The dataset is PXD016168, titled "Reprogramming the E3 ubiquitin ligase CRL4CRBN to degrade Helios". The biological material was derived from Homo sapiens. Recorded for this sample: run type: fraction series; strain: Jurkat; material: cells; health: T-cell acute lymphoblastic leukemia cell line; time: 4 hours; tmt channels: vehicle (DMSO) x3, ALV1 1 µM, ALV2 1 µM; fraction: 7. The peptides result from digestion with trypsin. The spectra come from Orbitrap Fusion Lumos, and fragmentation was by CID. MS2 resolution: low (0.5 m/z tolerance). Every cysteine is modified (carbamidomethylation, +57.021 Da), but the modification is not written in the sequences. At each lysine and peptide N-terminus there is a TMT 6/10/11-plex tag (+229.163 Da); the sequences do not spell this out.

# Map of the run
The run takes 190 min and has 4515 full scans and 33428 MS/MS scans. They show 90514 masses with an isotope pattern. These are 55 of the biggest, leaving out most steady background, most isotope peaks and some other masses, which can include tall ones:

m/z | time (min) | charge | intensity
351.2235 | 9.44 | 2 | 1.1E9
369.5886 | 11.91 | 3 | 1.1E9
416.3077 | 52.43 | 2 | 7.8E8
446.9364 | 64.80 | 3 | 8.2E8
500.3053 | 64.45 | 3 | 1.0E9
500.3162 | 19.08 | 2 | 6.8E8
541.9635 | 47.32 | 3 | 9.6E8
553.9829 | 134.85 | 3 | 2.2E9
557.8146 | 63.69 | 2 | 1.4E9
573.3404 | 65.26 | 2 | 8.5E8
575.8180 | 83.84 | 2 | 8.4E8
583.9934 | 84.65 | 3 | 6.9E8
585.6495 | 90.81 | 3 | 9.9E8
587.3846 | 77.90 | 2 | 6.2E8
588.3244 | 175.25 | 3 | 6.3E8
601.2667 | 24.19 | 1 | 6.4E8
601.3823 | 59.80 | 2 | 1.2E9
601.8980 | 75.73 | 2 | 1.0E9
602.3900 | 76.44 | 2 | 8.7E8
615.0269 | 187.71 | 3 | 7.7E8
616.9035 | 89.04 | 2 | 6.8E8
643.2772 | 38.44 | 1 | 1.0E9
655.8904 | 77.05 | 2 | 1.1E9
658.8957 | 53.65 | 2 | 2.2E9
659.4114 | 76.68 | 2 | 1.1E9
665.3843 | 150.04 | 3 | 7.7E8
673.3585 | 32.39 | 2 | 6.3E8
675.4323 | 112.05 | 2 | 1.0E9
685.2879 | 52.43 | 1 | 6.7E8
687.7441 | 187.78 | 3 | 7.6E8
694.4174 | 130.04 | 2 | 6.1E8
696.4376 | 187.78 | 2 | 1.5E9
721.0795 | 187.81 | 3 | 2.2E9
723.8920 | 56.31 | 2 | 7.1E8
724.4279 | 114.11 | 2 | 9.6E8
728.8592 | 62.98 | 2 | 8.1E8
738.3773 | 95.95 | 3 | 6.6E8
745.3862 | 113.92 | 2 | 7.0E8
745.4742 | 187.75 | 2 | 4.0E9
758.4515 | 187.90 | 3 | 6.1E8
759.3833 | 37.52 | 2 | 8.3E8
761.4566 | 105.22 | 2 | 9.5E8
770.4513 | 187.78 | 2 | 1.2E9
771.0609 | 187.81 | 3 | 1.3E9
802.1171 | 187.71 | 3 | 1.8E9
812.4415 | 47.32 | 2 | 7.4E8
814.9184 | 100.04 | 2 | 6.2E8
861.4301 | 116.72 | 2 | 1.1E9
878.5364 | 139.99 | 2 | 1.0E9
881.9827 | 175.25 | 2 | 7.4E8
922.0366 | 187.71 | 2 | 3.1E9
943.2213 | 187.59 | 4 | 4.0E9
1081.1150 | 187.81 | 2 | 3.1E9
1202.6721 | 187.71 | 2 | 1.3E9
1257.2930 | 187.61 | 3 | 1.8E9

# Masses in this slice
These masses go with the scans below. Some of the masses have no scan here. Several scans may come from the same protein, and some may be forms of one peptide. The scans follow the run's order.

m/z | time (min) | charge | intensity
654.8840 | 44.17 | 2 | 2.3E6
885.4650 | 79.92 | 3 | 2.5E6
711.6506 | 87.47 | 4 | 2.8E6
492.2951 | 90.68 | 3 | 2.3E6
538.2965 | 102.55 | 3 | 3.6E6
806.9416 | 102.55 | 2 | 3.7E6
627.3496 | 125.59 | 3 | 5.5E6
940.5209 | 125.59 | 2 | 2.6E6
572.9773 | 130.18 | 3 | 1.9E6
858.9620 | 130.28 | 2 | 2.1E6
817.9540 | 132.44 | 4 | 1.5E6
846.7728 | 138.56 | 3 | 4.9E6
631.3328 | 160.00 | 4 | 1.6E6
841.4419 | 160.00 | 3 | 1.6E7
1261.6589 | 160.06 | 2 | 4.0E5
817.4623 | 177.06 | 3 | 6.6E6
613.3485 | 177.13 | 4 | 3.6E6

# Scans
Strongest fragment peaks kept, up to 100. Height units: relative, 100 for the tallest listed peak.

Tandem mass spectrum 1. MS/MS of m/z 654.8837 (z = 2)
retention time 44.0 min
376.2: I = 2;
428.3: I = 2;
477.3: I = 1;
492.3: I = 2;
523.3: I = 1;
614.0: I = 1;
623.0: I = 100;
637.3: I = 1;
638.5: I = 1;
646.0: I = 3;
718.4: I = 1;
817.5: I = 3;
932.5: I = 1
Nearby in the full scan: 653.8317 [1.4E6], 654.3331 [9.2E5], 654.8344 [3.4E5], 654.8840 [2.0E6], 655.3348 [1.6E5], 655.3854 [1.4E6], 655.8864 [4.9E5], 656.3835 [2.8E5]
Candidates, best first: {"M[Oxidation]DVQLTK": 0.90}
Peaks accounted for:
y1 +K	376.2
y2 +T	477.3
y5 +VQL	817.5
b2 +M[Oxidation]D	492.3
parent-H2O²⁺	646.0

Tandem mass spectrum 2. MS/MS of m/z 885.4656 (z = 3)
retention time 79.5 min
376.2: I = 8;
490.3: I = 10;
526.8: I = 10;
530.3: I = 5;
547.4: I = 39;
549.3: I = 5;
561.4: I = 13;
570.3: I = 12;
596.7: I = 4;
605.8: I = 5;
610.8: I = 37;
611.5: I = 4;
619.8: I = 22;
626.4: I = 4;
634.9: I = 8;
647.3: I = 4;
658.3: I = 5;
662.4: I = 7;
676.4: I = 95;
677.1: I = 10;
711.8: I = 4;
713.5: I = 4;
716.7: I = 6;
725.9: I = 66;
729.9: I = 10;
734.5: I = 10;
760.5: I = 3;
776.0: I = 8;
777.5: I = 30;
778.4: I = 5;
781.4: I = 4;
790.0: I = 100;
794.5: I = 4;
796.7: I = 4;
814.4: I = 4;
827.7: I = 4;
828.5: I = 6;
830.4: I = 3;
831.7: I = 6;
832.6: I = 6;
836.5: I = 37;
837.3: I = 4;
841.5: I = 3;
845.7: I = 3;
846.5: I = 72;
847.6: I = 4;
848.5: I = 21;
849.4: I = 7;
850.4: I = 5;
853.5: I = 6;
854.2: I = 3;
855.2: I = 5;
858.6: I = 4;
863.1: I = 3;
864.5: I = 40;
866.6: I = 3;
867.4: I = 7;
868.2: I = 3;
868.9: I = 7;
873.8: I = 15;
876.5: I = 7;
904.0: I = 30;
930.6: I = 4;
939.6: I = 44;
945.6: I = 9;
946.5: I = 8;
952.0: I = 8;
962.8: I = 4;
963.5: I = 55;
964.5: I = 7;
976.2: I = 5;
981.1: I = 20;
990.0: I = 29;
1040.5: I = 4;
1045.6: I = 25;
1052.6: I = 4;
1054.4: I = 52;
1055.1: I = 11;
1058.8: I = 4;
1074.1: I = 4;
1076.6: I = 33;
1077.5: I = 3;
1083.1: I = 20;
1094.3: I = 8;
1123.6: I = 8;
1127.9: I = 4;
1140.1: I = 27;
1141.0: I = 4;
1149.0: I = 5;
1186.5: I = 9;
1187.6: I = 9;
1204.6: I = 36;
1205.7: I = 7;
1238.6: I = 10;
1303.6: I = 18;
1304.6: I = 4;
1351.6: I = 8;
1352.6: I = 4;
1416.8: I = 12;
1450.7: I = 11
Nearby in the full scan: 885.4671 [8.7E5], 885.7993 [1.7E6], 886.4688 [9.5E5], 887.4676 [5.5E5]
Candidates, best first: {"NPNASHSDSVLVQIDATEGNK": 0.99}
Peaks accounted for:
y1 +K	376.2
y2 +N	490.3
y3 +G	547.4
y5 +TE	777.5
y6 +A	848.5
y7 +D	963.5
y8 +I	1076.6
y9 +Q	1204.6
y10 +V	1303.6
y11 +L	1416.8
b4	626.4
b5 +S	713.5
b8 +HSD	1052.6
b8²⁺	526.8
b9²⁺ +S	570.3
b10 +V	1238.6
b10²⁺	619.8
b11 +L	1351.6
b12 +V	1450.7
b12²⁺	725.9
b13²⁺ +Q	790.0
b14²⁺ +I	846.5
b15²⁺ +D	904.0
b16²⁺ +A	939.6
b17²⁺ +T	990.0
b18²⁺ +E	1054.4
b19²⁺ +G	1083.1
b20²⁺ +N	1140.1
y4-H2O	658.3
y7-H2O	945.6
y9-NH3	1187.6
b10-H2O²⁺	610.8
b17-H2O²⁺	981.1
b18-H2O²⁺	1045.6
y4 or b11²⁺	676.4
y5 isotope	778.4
y6 isotope	849.4
y7 isotope	964.5
y8 isotope	1077.5
y9 isotope	1205.7
y10 isotope	1304.6
b11 isotope	1352.6

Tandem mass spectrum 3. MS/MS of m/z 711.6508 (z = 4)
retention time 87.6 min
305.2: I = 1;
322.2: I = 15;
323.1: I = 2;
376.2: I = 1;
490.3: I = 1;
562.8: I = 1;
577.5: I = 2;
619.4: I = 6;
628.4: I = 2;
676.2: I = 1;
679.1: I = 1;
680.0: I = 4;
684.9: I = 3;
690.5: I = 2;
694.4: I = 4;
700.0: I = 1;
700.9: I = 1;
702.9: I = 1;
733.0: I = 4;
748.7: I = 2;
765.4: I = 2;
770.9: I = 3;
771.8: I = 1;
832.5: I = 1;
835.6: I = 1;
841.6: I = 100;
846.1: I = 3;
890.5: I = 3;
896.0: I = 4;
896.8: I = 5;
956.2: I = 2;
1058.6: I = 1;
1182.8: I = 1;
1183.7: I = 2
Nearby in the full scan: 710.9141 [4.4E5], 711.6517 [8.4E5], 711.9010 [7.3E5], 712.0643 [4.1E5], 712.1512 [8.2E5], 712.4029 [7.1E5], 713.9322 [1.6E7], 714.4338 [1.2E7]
Candidates, best first: {"ATETTSLSSKPEYVKPDFR": 0.90}
Peaks accounted for:
y2 +FR	322.2
y7²⁺	577.5
y9²⁺ +PE	690.5
y12²⁺ +SSK	956.2
b10²⁺	733.0
b12²⁺ +PE	846.1
b15³⁺ +YVK	770.9
b17³⁺ +PD	841.6

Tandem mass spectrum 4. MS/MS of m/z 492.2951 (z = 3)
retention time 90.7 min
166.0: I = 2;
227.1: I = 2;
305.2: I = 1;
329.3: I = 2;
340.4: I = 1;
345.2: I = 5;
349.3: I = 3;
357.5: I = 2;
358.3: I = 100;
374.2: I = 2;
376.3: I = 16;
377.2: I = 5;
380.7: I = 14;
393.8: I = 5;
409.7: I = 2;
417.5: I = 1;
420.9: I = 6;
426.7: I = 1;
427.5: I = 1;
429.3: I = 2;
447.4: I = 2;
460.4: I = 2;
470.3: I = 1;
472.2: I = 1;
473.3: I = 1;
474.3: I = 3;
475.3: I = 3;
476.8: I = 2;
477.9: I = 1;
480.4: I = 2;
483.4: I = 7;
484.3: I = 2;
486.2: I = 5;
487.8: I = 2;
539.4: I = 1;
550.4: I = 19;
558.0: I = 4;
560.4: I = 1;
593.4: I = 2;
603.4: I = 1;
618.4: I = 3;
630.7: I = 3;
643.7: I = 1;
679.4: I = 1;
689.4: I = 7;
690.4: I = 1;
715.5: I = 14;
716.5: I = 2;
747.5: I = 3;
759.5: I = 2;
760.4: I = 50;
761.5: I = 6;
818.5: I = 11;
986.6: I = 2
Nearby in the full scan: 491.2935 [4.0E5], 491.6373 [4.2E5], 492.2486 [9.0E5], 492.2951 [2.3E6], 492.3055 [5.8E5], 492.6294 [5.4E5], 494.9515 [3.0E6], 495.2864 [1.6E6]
Candidates, best first: {"TVMGAAPELK": 0.99}
Peaks accounted for:
y1 +K	376.3
y4 +PEL	715.5
y5²⁺ +A	393.8
b5	689.4
b5²⁺	345.2
b6 +A	760.4
b6²⁺	380.7
b8 +PE	986.6
b9²⁺ +L	550.4
y1-H2O or y4²⁺	358.3
y1 isotope	377.2
b5 isotope	690.4
y4 isotope	716.5
b6 isotope	761.5

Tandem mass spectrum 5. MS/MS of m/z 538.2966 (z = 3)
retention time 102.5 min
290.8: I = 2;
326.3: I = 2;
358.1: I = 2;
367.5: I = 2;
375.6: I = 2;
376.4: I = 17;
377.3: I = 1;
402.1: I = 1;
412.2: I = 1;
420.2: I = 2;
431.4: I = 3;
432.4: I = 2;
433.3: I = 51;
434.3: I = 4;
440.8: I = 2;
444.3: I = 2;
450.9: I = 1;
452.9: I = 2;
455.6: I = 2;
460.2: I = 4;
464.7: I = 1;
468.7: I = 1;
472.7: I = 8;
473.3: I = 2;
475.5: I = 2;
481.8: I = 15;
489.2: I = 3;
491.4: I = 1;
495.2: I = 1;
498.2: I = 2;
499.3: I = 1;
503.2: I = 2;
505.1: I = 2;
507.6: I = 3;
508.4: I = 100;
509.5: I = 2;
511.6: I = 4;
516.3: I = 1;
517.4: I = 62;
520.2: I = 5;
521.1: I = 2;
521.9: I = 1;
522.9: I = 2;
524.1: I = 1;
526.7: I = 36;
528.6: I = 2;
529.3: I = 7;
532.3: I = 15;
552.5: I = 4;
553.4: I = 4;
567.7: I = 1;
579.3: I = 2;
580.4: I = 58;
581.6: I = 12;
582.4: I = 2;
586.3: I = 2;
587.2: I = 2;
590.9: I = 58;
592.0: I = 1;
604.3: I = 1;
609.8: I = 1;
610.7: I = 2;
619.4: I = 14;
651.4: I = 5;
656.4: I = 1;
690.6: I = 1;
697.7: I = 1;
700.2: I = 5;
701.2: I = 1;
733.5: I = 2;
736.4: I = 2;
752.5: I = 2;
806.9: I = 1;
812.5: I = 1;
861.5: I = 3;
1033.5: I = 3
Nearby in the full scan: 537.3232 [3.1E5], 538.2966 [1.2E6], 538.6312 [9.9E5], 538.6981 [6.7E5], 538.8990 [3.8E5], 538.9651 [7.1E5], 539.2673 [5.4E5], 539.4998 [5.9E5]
Candidates, best first: {"N[Deamidated]GPSFQTAFGK": 0.95}
Peaks accounted for:
y1 +K	376.4
y2 +G	433.3
y3 +F	580.4
y3²⁺	290.8
y4 +A	651.4
b5	733.5
b6 +Q	861.5
b6²⁺	431.4
b7²⁺ +T	481.8
b8 +A	1033.5
b8²⁺	517.4
b9²⁺ +F	590.9
b10²⁺ +G	619.4
b7-H2O²⁺	472.7
b8-H2O²⁺	508.4
parent-H2O³⁺	532.3
y1 isotope	377.3
y2 isotope	434.3
y3 isotope	581.6

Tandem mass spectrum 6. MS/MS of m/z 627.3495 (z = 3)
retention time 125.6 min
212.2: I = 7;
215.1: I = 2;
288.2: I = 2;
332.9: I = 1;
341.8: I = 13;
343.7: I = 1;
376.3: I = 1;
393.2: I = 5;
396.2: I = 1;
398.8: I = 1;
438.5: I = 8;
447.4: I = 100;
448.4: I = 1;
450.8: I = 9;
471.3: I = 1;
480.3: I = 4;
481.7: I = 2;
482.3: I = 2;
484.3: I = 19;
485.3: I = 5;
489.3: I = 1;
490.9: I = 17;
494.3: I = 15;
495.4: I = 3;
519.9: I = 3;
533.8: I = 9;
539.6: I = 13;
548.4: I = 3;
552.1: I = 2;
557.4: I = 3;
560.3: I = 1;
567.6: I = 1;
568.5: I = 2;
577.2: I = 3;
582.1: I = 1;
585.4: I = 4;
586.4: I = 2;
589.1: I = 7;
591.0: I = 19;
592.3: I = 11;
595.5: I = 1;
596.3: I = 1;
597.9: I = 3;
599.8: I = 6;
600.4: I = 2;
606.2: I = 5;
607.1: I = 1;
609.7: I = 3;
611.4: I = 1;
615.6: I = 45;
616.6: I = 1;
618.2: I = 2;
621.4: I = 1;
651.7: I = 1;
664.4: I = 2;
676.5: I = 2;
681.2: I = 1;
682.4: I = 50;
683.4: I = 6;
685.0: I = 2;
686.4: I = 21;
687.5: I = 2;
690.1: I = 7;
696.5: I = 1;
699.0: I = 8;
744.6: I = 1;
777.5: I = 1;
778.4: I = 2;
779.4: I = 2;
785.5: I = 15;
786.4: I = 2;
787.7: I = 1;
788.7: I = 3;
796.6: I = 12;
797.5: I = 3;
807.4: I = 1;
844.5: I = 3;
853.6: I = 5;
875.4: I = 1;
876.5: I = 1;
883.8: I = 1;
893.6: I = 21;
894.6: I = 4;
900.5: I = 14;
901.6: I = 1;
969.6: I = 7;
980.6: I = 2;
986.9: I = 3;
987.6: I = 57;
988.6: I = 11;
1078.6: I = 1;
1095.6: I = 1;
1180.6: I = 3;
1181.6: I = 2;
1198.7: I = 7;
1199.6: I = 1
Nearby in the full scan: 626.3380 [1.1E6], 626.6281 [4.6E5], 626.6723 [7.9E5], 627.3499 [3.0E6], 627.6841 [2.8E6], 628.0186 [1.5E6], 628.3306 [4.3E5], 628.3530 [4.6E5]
Candidates, best first: {"VDIEVDSPNPTPVLR": 0.99}
Peaks accounted for:
y2 +LR	288.2
y4 +PV	484.3
y5 +T	585.4
y6 +P	682.4
y6²⁺	341.8
y7 +N	796.6
y8 +P	893.6
y8²⁺	447.4
y9 +S	980.6
y9²⁺	490.9
y10²⁺ +D	548.4
y11²⁺ +V	597.9
b3 +VDI	557.4
b4 +E	686.4
b5 +V	785.5
b6 +D	900.5
b6²⁺	450.8
b7 +S	987.6
b7²⁺	494.3
b9 +PN	1198.7
b9²⁺	599.8
b11²⁺ +PT	699.0
b14²⁺ +PVL	853.6
y6-H2O	664.4
y10-H2O²⁺	539.6
b7-H2O	969.6
b8-H2O²⁺	533.8
b9-H2O	1180.6
b9-H2O²⁺	591.0
b14-H2O²⁺	844.5
y6 isotope	683.4
b4 isotope	687.5
b5 isotope	786.4
y7 isotope	797.5
y8 isotope	894.6
b6 isotope	901.6
b7 isotope	988.6
b9-H2O isotope	1181.6
b9 isotope	1199.6

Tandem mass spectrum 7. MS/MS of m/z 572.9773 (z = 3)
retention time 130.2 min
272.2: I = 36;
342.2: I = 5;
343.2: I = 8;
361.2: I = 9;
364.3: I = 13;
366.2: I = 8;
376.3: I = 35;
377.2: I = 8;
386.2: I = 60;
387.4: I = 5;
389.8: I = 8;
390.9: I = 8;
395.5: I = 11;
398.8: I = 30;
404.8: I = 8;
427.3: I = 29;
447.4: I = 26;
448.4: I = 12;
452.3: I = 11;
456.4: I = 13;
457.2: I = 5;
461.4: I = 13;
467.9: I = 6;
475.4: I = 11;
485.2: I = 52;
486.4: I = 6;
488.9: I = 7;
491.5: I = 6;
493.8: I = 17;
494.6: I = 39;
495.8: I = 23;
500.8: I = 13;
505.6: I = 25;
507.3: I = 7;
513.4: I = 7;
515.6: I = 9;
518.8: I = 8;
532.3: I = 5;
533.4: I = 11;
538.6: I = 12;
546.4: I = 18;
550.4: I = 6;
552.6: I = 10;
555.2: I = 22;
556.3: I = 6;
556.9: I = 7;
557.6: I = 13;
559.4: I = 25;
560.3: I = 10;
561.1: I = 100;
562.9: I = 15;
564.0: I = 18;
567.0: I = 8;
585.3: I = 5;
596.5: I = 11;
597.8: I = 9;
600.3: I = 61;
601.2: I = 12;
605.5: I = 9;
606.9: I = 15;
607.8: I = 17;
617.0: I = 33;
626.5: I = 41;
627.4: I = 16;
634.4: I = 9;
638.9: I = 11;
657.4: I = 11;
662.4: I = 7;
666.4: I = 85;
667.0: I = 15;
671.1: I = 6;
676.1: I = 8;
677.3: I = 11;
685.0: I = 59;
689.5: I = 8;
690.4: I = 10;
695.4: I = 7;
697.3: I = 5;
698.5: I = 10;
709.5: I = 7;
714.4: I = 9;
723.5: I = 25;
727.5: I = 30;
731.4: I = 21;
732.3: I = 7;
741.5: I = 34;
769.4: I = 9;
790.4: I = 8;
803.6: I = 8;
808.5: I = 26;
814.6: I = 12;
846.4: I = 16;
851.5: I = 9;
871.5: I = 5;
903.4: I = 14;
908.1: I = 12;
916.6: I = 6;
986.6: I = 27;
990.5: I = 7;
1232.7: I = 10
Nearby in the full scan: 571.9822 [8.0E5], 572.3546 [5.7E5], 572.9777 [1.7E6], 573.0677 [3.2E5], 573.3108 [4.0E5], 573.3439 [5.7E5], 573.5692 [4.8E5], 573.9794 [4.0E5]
Candidates, best first: {"LIGLTSGDMDVNPR": 0.99}
Peaks accounted for:
y2 +PR	272.2
y3 +N	386.2
y4 +V	485.2
y5 +D	600.3
y6 +M	731.4
y6²⁺	366.2
y7 +D	846.4
y8 +G	903.4
y8²⁺	452.3
y9 +S	990.5
y10²⁺ +T	546.4
b1 +L	343.2
b2 +I	456.4
b3 +G	513.4
b4 +L	626.5
b5 +T	727.5
b6 +S	814.6
b7 +G	871.5
b8 +D	986.6
b8²⁺	493.8
b9²⁺ +M	559.4
b10 +D	1232.7
b10²⁺	617.0
b11²⁺ +V	666.4
b12²⁺ +N	723.5
b5-H2O	709.5
b7-H2O²⁺	427.3
b9-H2O²⁺	550.4
b11-H2O²⁺	657.4
b12-H2O²⁺ or y6-NH3	714.4
parent-H2O³⁺	567.0
y3 isotope	387.4
b2 isotope	457.2
y4 isotope	486.4
y5 isotope	601.2
b4 isotope	627.4
y6 isotope	732.3

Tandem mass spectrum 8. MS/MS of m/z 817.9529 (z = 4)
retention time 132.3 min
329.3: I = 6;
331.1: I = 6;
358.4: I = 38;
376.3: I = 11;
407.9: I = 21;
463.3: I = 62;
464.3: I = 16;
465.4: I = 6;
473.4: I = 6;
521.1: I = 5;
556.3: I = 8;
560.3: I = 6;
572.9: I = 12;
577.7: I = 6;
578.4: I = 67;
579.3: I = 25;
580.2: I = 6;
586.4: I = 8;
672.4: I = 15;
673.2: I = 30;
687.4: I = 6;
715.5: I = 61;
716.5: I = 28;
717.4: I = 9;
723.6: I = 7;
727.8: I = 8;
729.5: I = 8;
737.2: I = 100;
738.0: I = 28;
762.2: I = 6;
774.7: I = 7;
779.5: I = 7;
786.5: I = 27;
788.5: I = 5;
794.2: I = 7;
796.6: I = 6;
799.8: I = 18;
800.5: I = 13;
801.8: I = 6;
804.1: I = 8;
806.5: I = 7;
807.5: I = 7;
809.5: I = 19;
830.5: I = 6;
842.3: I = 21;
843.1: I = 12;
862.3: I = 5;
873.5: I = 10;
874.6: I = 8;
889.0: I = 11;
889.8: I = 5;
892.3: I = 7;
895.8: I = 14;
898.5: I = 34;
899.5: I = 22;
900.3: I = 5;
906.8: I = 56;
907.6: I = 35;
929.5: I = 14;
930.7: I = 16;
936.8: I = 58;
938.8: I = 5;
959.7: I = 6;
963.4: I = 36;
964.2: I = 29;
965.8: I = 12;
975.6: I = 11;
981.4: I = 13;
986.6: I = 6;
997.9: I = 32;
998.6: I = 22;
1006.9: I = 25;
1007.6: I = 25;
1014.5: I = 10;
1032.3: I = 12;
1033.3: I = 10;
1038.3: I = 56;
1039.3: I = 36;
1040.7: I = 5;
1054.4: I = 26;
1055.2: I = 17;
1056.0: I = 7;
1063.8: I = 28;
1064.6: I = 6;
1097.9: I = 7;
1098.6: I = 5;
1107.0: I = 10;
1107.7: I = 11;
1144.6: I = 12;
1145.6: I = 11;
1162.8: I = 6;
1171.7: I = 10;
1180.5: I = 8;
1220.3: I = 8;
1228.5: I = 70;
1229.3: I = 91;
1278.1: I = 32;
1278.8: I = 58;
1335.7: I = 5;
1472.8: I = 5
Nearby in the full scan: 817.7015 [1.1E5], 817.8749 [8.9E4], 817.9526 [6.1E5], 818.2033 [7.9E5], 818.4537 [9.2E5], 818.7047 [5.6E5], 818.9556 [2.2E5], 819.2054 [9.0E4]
Candidates, best first: {"VQETGEIKEPLEISISQDVHDSK": 0.99}
Peaks accounted for:
y1 +K	376.3
y2 +S	463.3
y3 +D	578.4
y4 +H	715.5
y5²⁺ +V	407.9
y6 +D	929.5
y8 +SQ	1144.6
y8²⁺	572.9
y11²⁺ +ISI	729.5
y12²⁺ +E	794.2
y17³⁺	799.8
b1 +V	329.3
b3 +QE	586.4
b4 +T	687.4
b6 +GE	873.5
b7 +I	986.6
b8²⁺ +K	672.4
b9 +E	1472.8
b9²⁺	737.2
b11²⁺ +PL	842.3
b12²⁺ +E	906.8
b14²⁺ +IS	1006.9
b16²⁺ +IS	1107.0
b18²⁺ +QD	1228.5
b19²⁺ +V	1278.1
y3-H2O	560.3
y5-H2O	796.6
b14-H2O²⁺	997.9
y1-H2O or y4²⁺	358.4
b13²⁺ or y15²⁺	963.4
y2 isotope	464.3
y3 isotope	579.3
y4 isotope	716.5
y8 isotope	1145.6

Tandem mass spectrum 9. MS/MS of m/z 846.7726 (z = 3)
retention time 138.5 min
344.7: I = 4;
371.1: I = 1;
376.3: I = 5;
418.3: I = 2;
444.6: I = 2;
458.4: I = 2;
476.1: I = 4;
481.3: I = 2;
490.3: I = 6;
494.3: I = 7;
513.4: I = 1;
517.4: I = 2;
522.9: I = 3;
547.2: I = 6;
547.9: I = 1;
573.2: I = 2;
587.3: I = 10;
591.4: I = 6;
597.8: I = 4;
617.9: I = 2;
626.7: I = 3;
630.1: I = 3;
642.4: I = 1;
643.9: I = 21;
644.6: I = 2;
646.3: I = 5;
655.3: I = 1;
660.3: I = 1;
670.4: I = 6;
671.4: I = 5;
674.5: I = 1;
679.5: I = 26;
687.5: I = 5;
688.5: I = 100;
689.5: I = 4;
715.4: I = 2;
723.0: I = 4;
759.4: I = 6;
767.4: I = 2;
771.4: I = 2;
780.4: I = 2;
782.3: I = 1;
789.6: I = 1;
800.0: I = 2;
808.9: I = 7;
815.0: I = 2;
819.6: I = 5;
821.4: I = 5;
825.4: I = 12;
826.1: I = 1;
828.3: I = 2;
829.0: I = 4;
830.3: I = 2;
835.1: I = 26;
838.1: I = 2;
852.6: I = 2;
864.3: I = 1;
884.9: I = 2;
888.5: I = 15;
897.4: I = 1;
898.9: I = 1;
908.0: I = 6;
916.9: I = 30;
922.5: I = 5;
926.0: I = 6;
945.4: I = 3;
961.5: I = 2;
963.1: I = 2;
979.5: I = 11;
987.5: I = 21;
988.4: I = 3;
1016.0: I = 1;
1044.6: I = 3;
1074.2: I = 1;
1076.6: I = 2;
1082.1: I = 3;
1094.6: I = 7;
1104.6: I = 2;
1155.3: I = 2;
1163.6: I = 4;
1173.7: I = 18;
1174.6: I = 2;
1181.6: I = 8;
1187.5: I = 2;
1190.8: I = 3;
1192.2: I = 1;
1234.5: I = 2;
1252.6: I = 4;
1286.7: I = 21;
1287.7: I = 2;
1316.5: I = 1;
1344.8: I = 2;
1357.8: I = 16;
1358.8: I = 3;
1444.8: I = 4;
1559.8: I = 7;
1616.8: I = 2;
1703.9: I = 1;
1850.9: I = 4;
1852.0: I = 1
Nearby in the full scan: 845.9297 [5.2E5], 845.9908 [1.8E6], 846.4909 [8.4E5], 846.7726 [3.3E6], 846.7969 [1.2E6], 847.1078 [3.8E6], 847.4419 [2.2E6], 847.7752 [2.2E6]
Candidates, best first: {"SSLELEVGEIASDGSM[Oxidation]PTNK": 0.99}
Peaks accounted for:
y2 +NK	490.3
y4 +PT	688.5
y4²⁺	344.7
y5²⁺ +M[Oxidation]	418.3
y6 +S	922.5
y7 +G	979.5
y8 +D	1094.6
y9 +S	1181.6
y10 +A	1252.6
y10²⁺	626.7
y14²⁺	825.4
b3 +SSL	517.4
b4 +E	646.3
b5 +L	759.4
b6 +E	888.5
b7 +V	987.5
b8 +G	1044.6
b9 +E	1173.7
b9²⁺	587.3
b10 +I	1286.7
b10²⁺	643.9
b11 +A	1357.8
b11²⁺	679.5
b12 +S	1444.8
b12²⁺	723.0
b13 +D	1559.8
b14 +G	1616.8
b14²⁺	808.9
b16 +SM[Oxidation]	1850.9
b16²⁺	926.0
b19²⁺ +PTN	1082.1
y8-H2O	1076.6
y9-H2O	1163.6
y13-H2O²⁺	767.4
b16-H2O²⁺	916.9
y4 isotope	689.5
b7 isotope	988.4
b9 isotope	1174.6
b10 isotope	1287.7
b11 isotope	1358.8
b16 isotope	1852.0

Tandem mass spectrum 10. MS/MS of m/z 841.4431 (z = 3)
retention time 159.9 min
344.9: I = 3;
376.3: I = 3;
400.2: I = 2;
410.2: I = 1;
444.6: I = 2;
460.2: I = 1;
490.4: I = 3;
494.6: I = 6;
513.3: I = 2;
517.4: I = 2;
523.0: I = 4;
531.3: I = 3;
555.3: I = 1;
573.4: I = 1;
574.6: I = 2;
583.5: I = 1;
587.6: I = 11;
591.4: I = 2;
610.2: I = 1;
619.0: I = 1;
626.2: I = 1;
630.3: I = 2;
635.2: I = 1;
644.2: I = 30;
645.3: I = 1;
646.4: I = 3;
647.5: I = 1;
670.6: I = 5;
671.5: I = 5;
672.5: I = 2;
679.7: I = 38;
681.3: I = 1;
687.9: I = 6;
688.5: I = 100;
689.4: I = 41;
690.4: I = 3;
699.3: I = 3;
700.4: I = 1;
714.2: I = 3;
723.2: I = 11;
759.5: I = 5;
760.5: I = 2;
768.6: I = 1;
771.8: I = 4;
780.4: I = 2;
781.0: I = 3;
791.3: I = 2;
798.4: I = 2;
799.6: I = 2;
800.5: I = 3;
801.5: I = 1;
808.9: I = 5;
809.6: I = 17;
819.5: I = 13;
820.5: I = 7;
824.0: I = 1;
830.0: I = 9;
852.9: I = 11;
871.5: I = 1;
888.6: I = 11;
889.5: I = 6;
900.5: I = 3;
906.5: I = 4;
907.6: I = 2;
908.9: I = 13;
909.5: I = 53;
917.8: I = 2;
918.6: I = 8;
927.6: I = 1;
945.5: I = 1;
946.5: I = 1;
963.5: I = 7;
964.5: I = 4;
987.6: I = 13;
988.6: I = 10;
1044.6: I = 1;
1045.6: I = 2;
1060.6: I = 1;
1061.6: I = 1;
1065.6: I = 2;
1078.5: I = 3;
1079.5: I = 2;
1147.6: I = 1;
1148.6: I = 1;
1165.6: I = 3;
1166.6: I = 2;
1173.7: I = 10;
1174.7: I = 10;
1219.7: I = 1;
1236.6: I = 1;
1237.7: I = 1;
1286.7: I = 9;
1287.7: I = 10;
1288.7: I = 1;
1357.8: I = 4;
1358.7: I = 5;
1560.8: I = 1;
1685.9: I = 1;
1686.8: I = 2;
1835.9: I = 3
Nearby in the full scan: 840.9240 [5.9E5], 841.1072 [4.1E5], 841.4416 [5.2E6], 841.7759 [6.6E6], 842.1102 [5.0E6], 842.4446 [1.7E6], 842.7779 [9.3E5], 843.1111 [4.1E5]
Compared with scan 9, this peptide measures about 15.99 Da lighter. The peaks in common include scan 9's b10, b10²⁺, b11, b11²⁺, b12²⁺, y2, y4 and y4²⁺. Shifted by that mass: that scan's y6 to 906.5, y7 to 963.5, y8 to 1078.5, y9 to 1165.6, y10 to 1236.6.
Candidates, best first: {"SSLELEVGEIASDGSMPTNK": 0.99}
Peaks accounted for:
y2 +NK	490.4
y4 +PT	688.5
y4²⁺	344.9
y5 +M	819.5
y6 +S	906.5
y7 +G	963.5
y8 +D	1078.5
y9 +S	1165.6
y10 +A	1236.6
b4	646.4
b5 +L	759.5
b6 +E	888.6
b7 +V	987.6
b9 +GE	1173.7
b9²⁺	587.6
b10 +I	1286.7
b10²⁺	644.2
b11 +A	1357.8
b11²⁺	679.7
b12²⁺ +S	723.2
b15²⁺ +DGS	852.9
y4-NH3	671.5
b16-H2O²⁺	908.9
b4 isotope	647.5
y4-NH3 isotope	672.5
y4 isotope	689.4
b5 isotope	760.5
y5 isotope	820.5
y6 isotope	907.6
y7 isotope	964.5
b7 isotope	988.6
y8 isotope	1079.5
y9 isotope	1166.6

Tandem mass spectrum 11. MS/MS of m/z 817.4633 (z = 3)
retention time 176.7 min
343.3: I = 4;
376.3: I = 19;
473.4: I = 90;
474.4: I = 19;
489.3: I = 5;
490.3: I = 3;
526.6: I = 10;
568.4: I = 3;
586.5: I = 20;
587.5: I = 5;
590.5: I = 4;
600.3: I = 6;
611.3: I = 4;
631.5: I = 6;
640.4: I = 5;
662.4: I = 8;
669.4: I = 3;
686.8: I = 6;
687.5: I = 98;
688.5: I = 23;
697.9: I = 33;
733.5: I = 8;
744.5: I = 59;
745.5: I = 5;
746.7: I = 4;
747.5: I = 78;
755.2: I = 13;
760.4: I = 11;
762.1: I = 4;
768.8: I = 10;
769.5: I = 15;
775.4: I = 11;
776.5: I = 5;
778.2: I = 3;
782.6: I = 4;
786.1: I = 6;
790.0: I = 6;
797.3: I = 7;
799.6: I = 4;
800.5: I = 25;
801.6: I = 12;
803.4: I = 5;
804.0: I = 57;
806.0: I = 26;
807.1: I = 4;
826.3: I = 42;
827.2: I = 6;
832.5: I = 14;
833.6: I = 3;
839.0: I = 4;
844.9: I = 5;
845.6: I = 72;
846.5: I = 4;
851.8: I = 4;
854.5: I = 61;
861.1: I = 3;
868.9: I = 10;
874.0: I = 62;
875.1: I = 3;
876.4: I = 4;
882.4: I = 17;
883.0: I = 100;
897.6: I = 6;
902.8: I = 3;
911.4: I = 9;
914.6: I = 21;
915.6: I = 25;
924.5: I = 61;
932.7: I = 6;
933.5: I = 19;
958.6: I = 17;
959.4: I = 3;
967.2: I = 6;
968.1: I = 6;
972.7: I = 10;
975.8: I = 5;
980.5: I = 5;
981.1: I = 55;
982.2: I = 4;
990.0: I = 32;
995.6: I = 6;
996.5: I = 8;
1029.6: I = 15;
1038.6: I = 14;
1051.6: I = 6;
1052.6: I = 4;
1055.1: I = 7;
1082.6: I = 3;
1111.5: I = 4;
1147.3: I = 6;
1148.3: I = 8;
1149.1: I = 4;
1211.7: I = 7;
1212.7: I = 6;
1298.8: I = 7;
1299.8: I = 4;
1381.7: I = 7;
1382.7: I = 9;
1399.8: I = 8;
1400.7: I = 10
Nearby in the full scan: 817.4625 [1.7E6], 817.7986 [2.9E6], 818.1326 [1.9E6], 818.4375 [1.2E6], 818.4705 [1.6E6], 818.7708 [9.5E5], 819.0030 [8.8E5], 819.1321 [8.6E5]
Candidates, best first: {"LFTAIGYSESTHNLTLPK": 0.99}
Peaks accounted for:
y1 +K	376.3
y2 +P	473.4
y3 +L	586.5
y4 +T	687.5
y5 +L	800.5
y6 +N	914.6
y7 +H	1051.6
y7²⁺	526.6
y16²⁺	981.1
b1 +L	343.3
b4 +FTA	662.4
b5 +I	775.4
b6 +G	832.5
b7 +Y	995.6
b8 +S	1082.6
b9 +E	1211.7
b10 +S	1298.8
b11 +T	1399.8
b12²⁺ +H	768.8
b13²⁺ +N	826.3
b14²⁺ +L	882.4
b16²⁺ +TL	990.0
y3-H2O	568.4
y5-H2O	782.6
b11-H2O	1381.7
a5	747.5
b12-H2O²⁺ or b12-NH3²⁺	760.4
b15-H2O²⁺ or b15-NH3²⁺	924.5
y2 isotope	474.4
y3 isotope	587.5
y4 isotope	688.5
b5 isotope	776.5
y5 isotope	801.6
b6 isotope	833.6
y7 isotope	1052.6
b9 isotope	1212.7
b10 isotope	1299.8

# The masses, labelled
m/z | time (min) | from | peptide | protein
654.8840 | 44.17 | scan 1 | M[Oxidation]DVQLTK | VPS13C
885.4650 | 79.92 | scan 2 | NPNASHSDSVLVQIDATEGNK | VPS13C
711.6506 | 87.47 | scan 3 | ATETTSLSSKPEYVKPDFR | CEP192
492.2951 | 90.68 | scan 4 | TVMGAAPELK | HEATR5B
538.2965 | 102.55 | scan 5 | N[Deamidated]GPSFQTAFGK | VPS13C
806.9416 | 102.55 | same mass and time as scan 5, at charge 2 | N[Deamidated]GPSFQTAFGK | VPS13C
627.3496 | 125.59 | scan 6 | VDIEVDSPNPTPVLR | CEP192
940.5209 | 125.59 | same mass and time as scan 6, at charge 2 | VDIEVDSPNPTPVLR | CEP192
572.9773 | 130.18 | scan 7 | LIGLTSGDMDVNPR | RBM27
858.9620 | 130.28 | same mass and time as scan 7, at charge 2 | LIGLTSGDMDVNPR | RBM27
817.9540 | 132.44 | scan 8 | VQETGEIKEPLEISISQDVHDSK | VPS13C
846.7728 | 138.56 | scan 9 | SSLELEVGEIASDGSM[Oxidation]PTNK | VPS13C
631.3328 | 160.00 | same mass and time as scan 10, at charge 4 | SSLELEVGEIASDGSMPTNK | VPS13C
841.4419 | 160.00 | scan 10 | SSLELEVGEIASDGSMPTNK | VPS13C
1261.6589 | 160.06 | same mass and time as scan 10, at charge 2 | SSLELEVGEIASDGSMPTNK | VPS13C
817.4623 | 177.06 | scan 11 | LFTAIGYSESTHNLTLPK | VPS13C
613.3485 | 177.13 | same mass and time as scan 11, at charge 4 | LFTAIGYSESTHNLTLPK | VPS13C

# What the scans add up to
- Scans 1, 2, 5, 8, 9, 10 and 11: 6 peptides of Intermembrane lipid transfer protein VPS13C (VPS13C, Q709C8). These scans cover residues 508-525, 1001-1011, 1292-1298, 1385-1407, 2517-2537 and 2878-2897 of its 3753 residues.
- Scans 3 and 6: 2 peptides of Centrosomal protein of 192 kDa (CEP192, Q8TEP8). These scans cover residues 1117-1135 and 1620-1634 of its 2537 residues.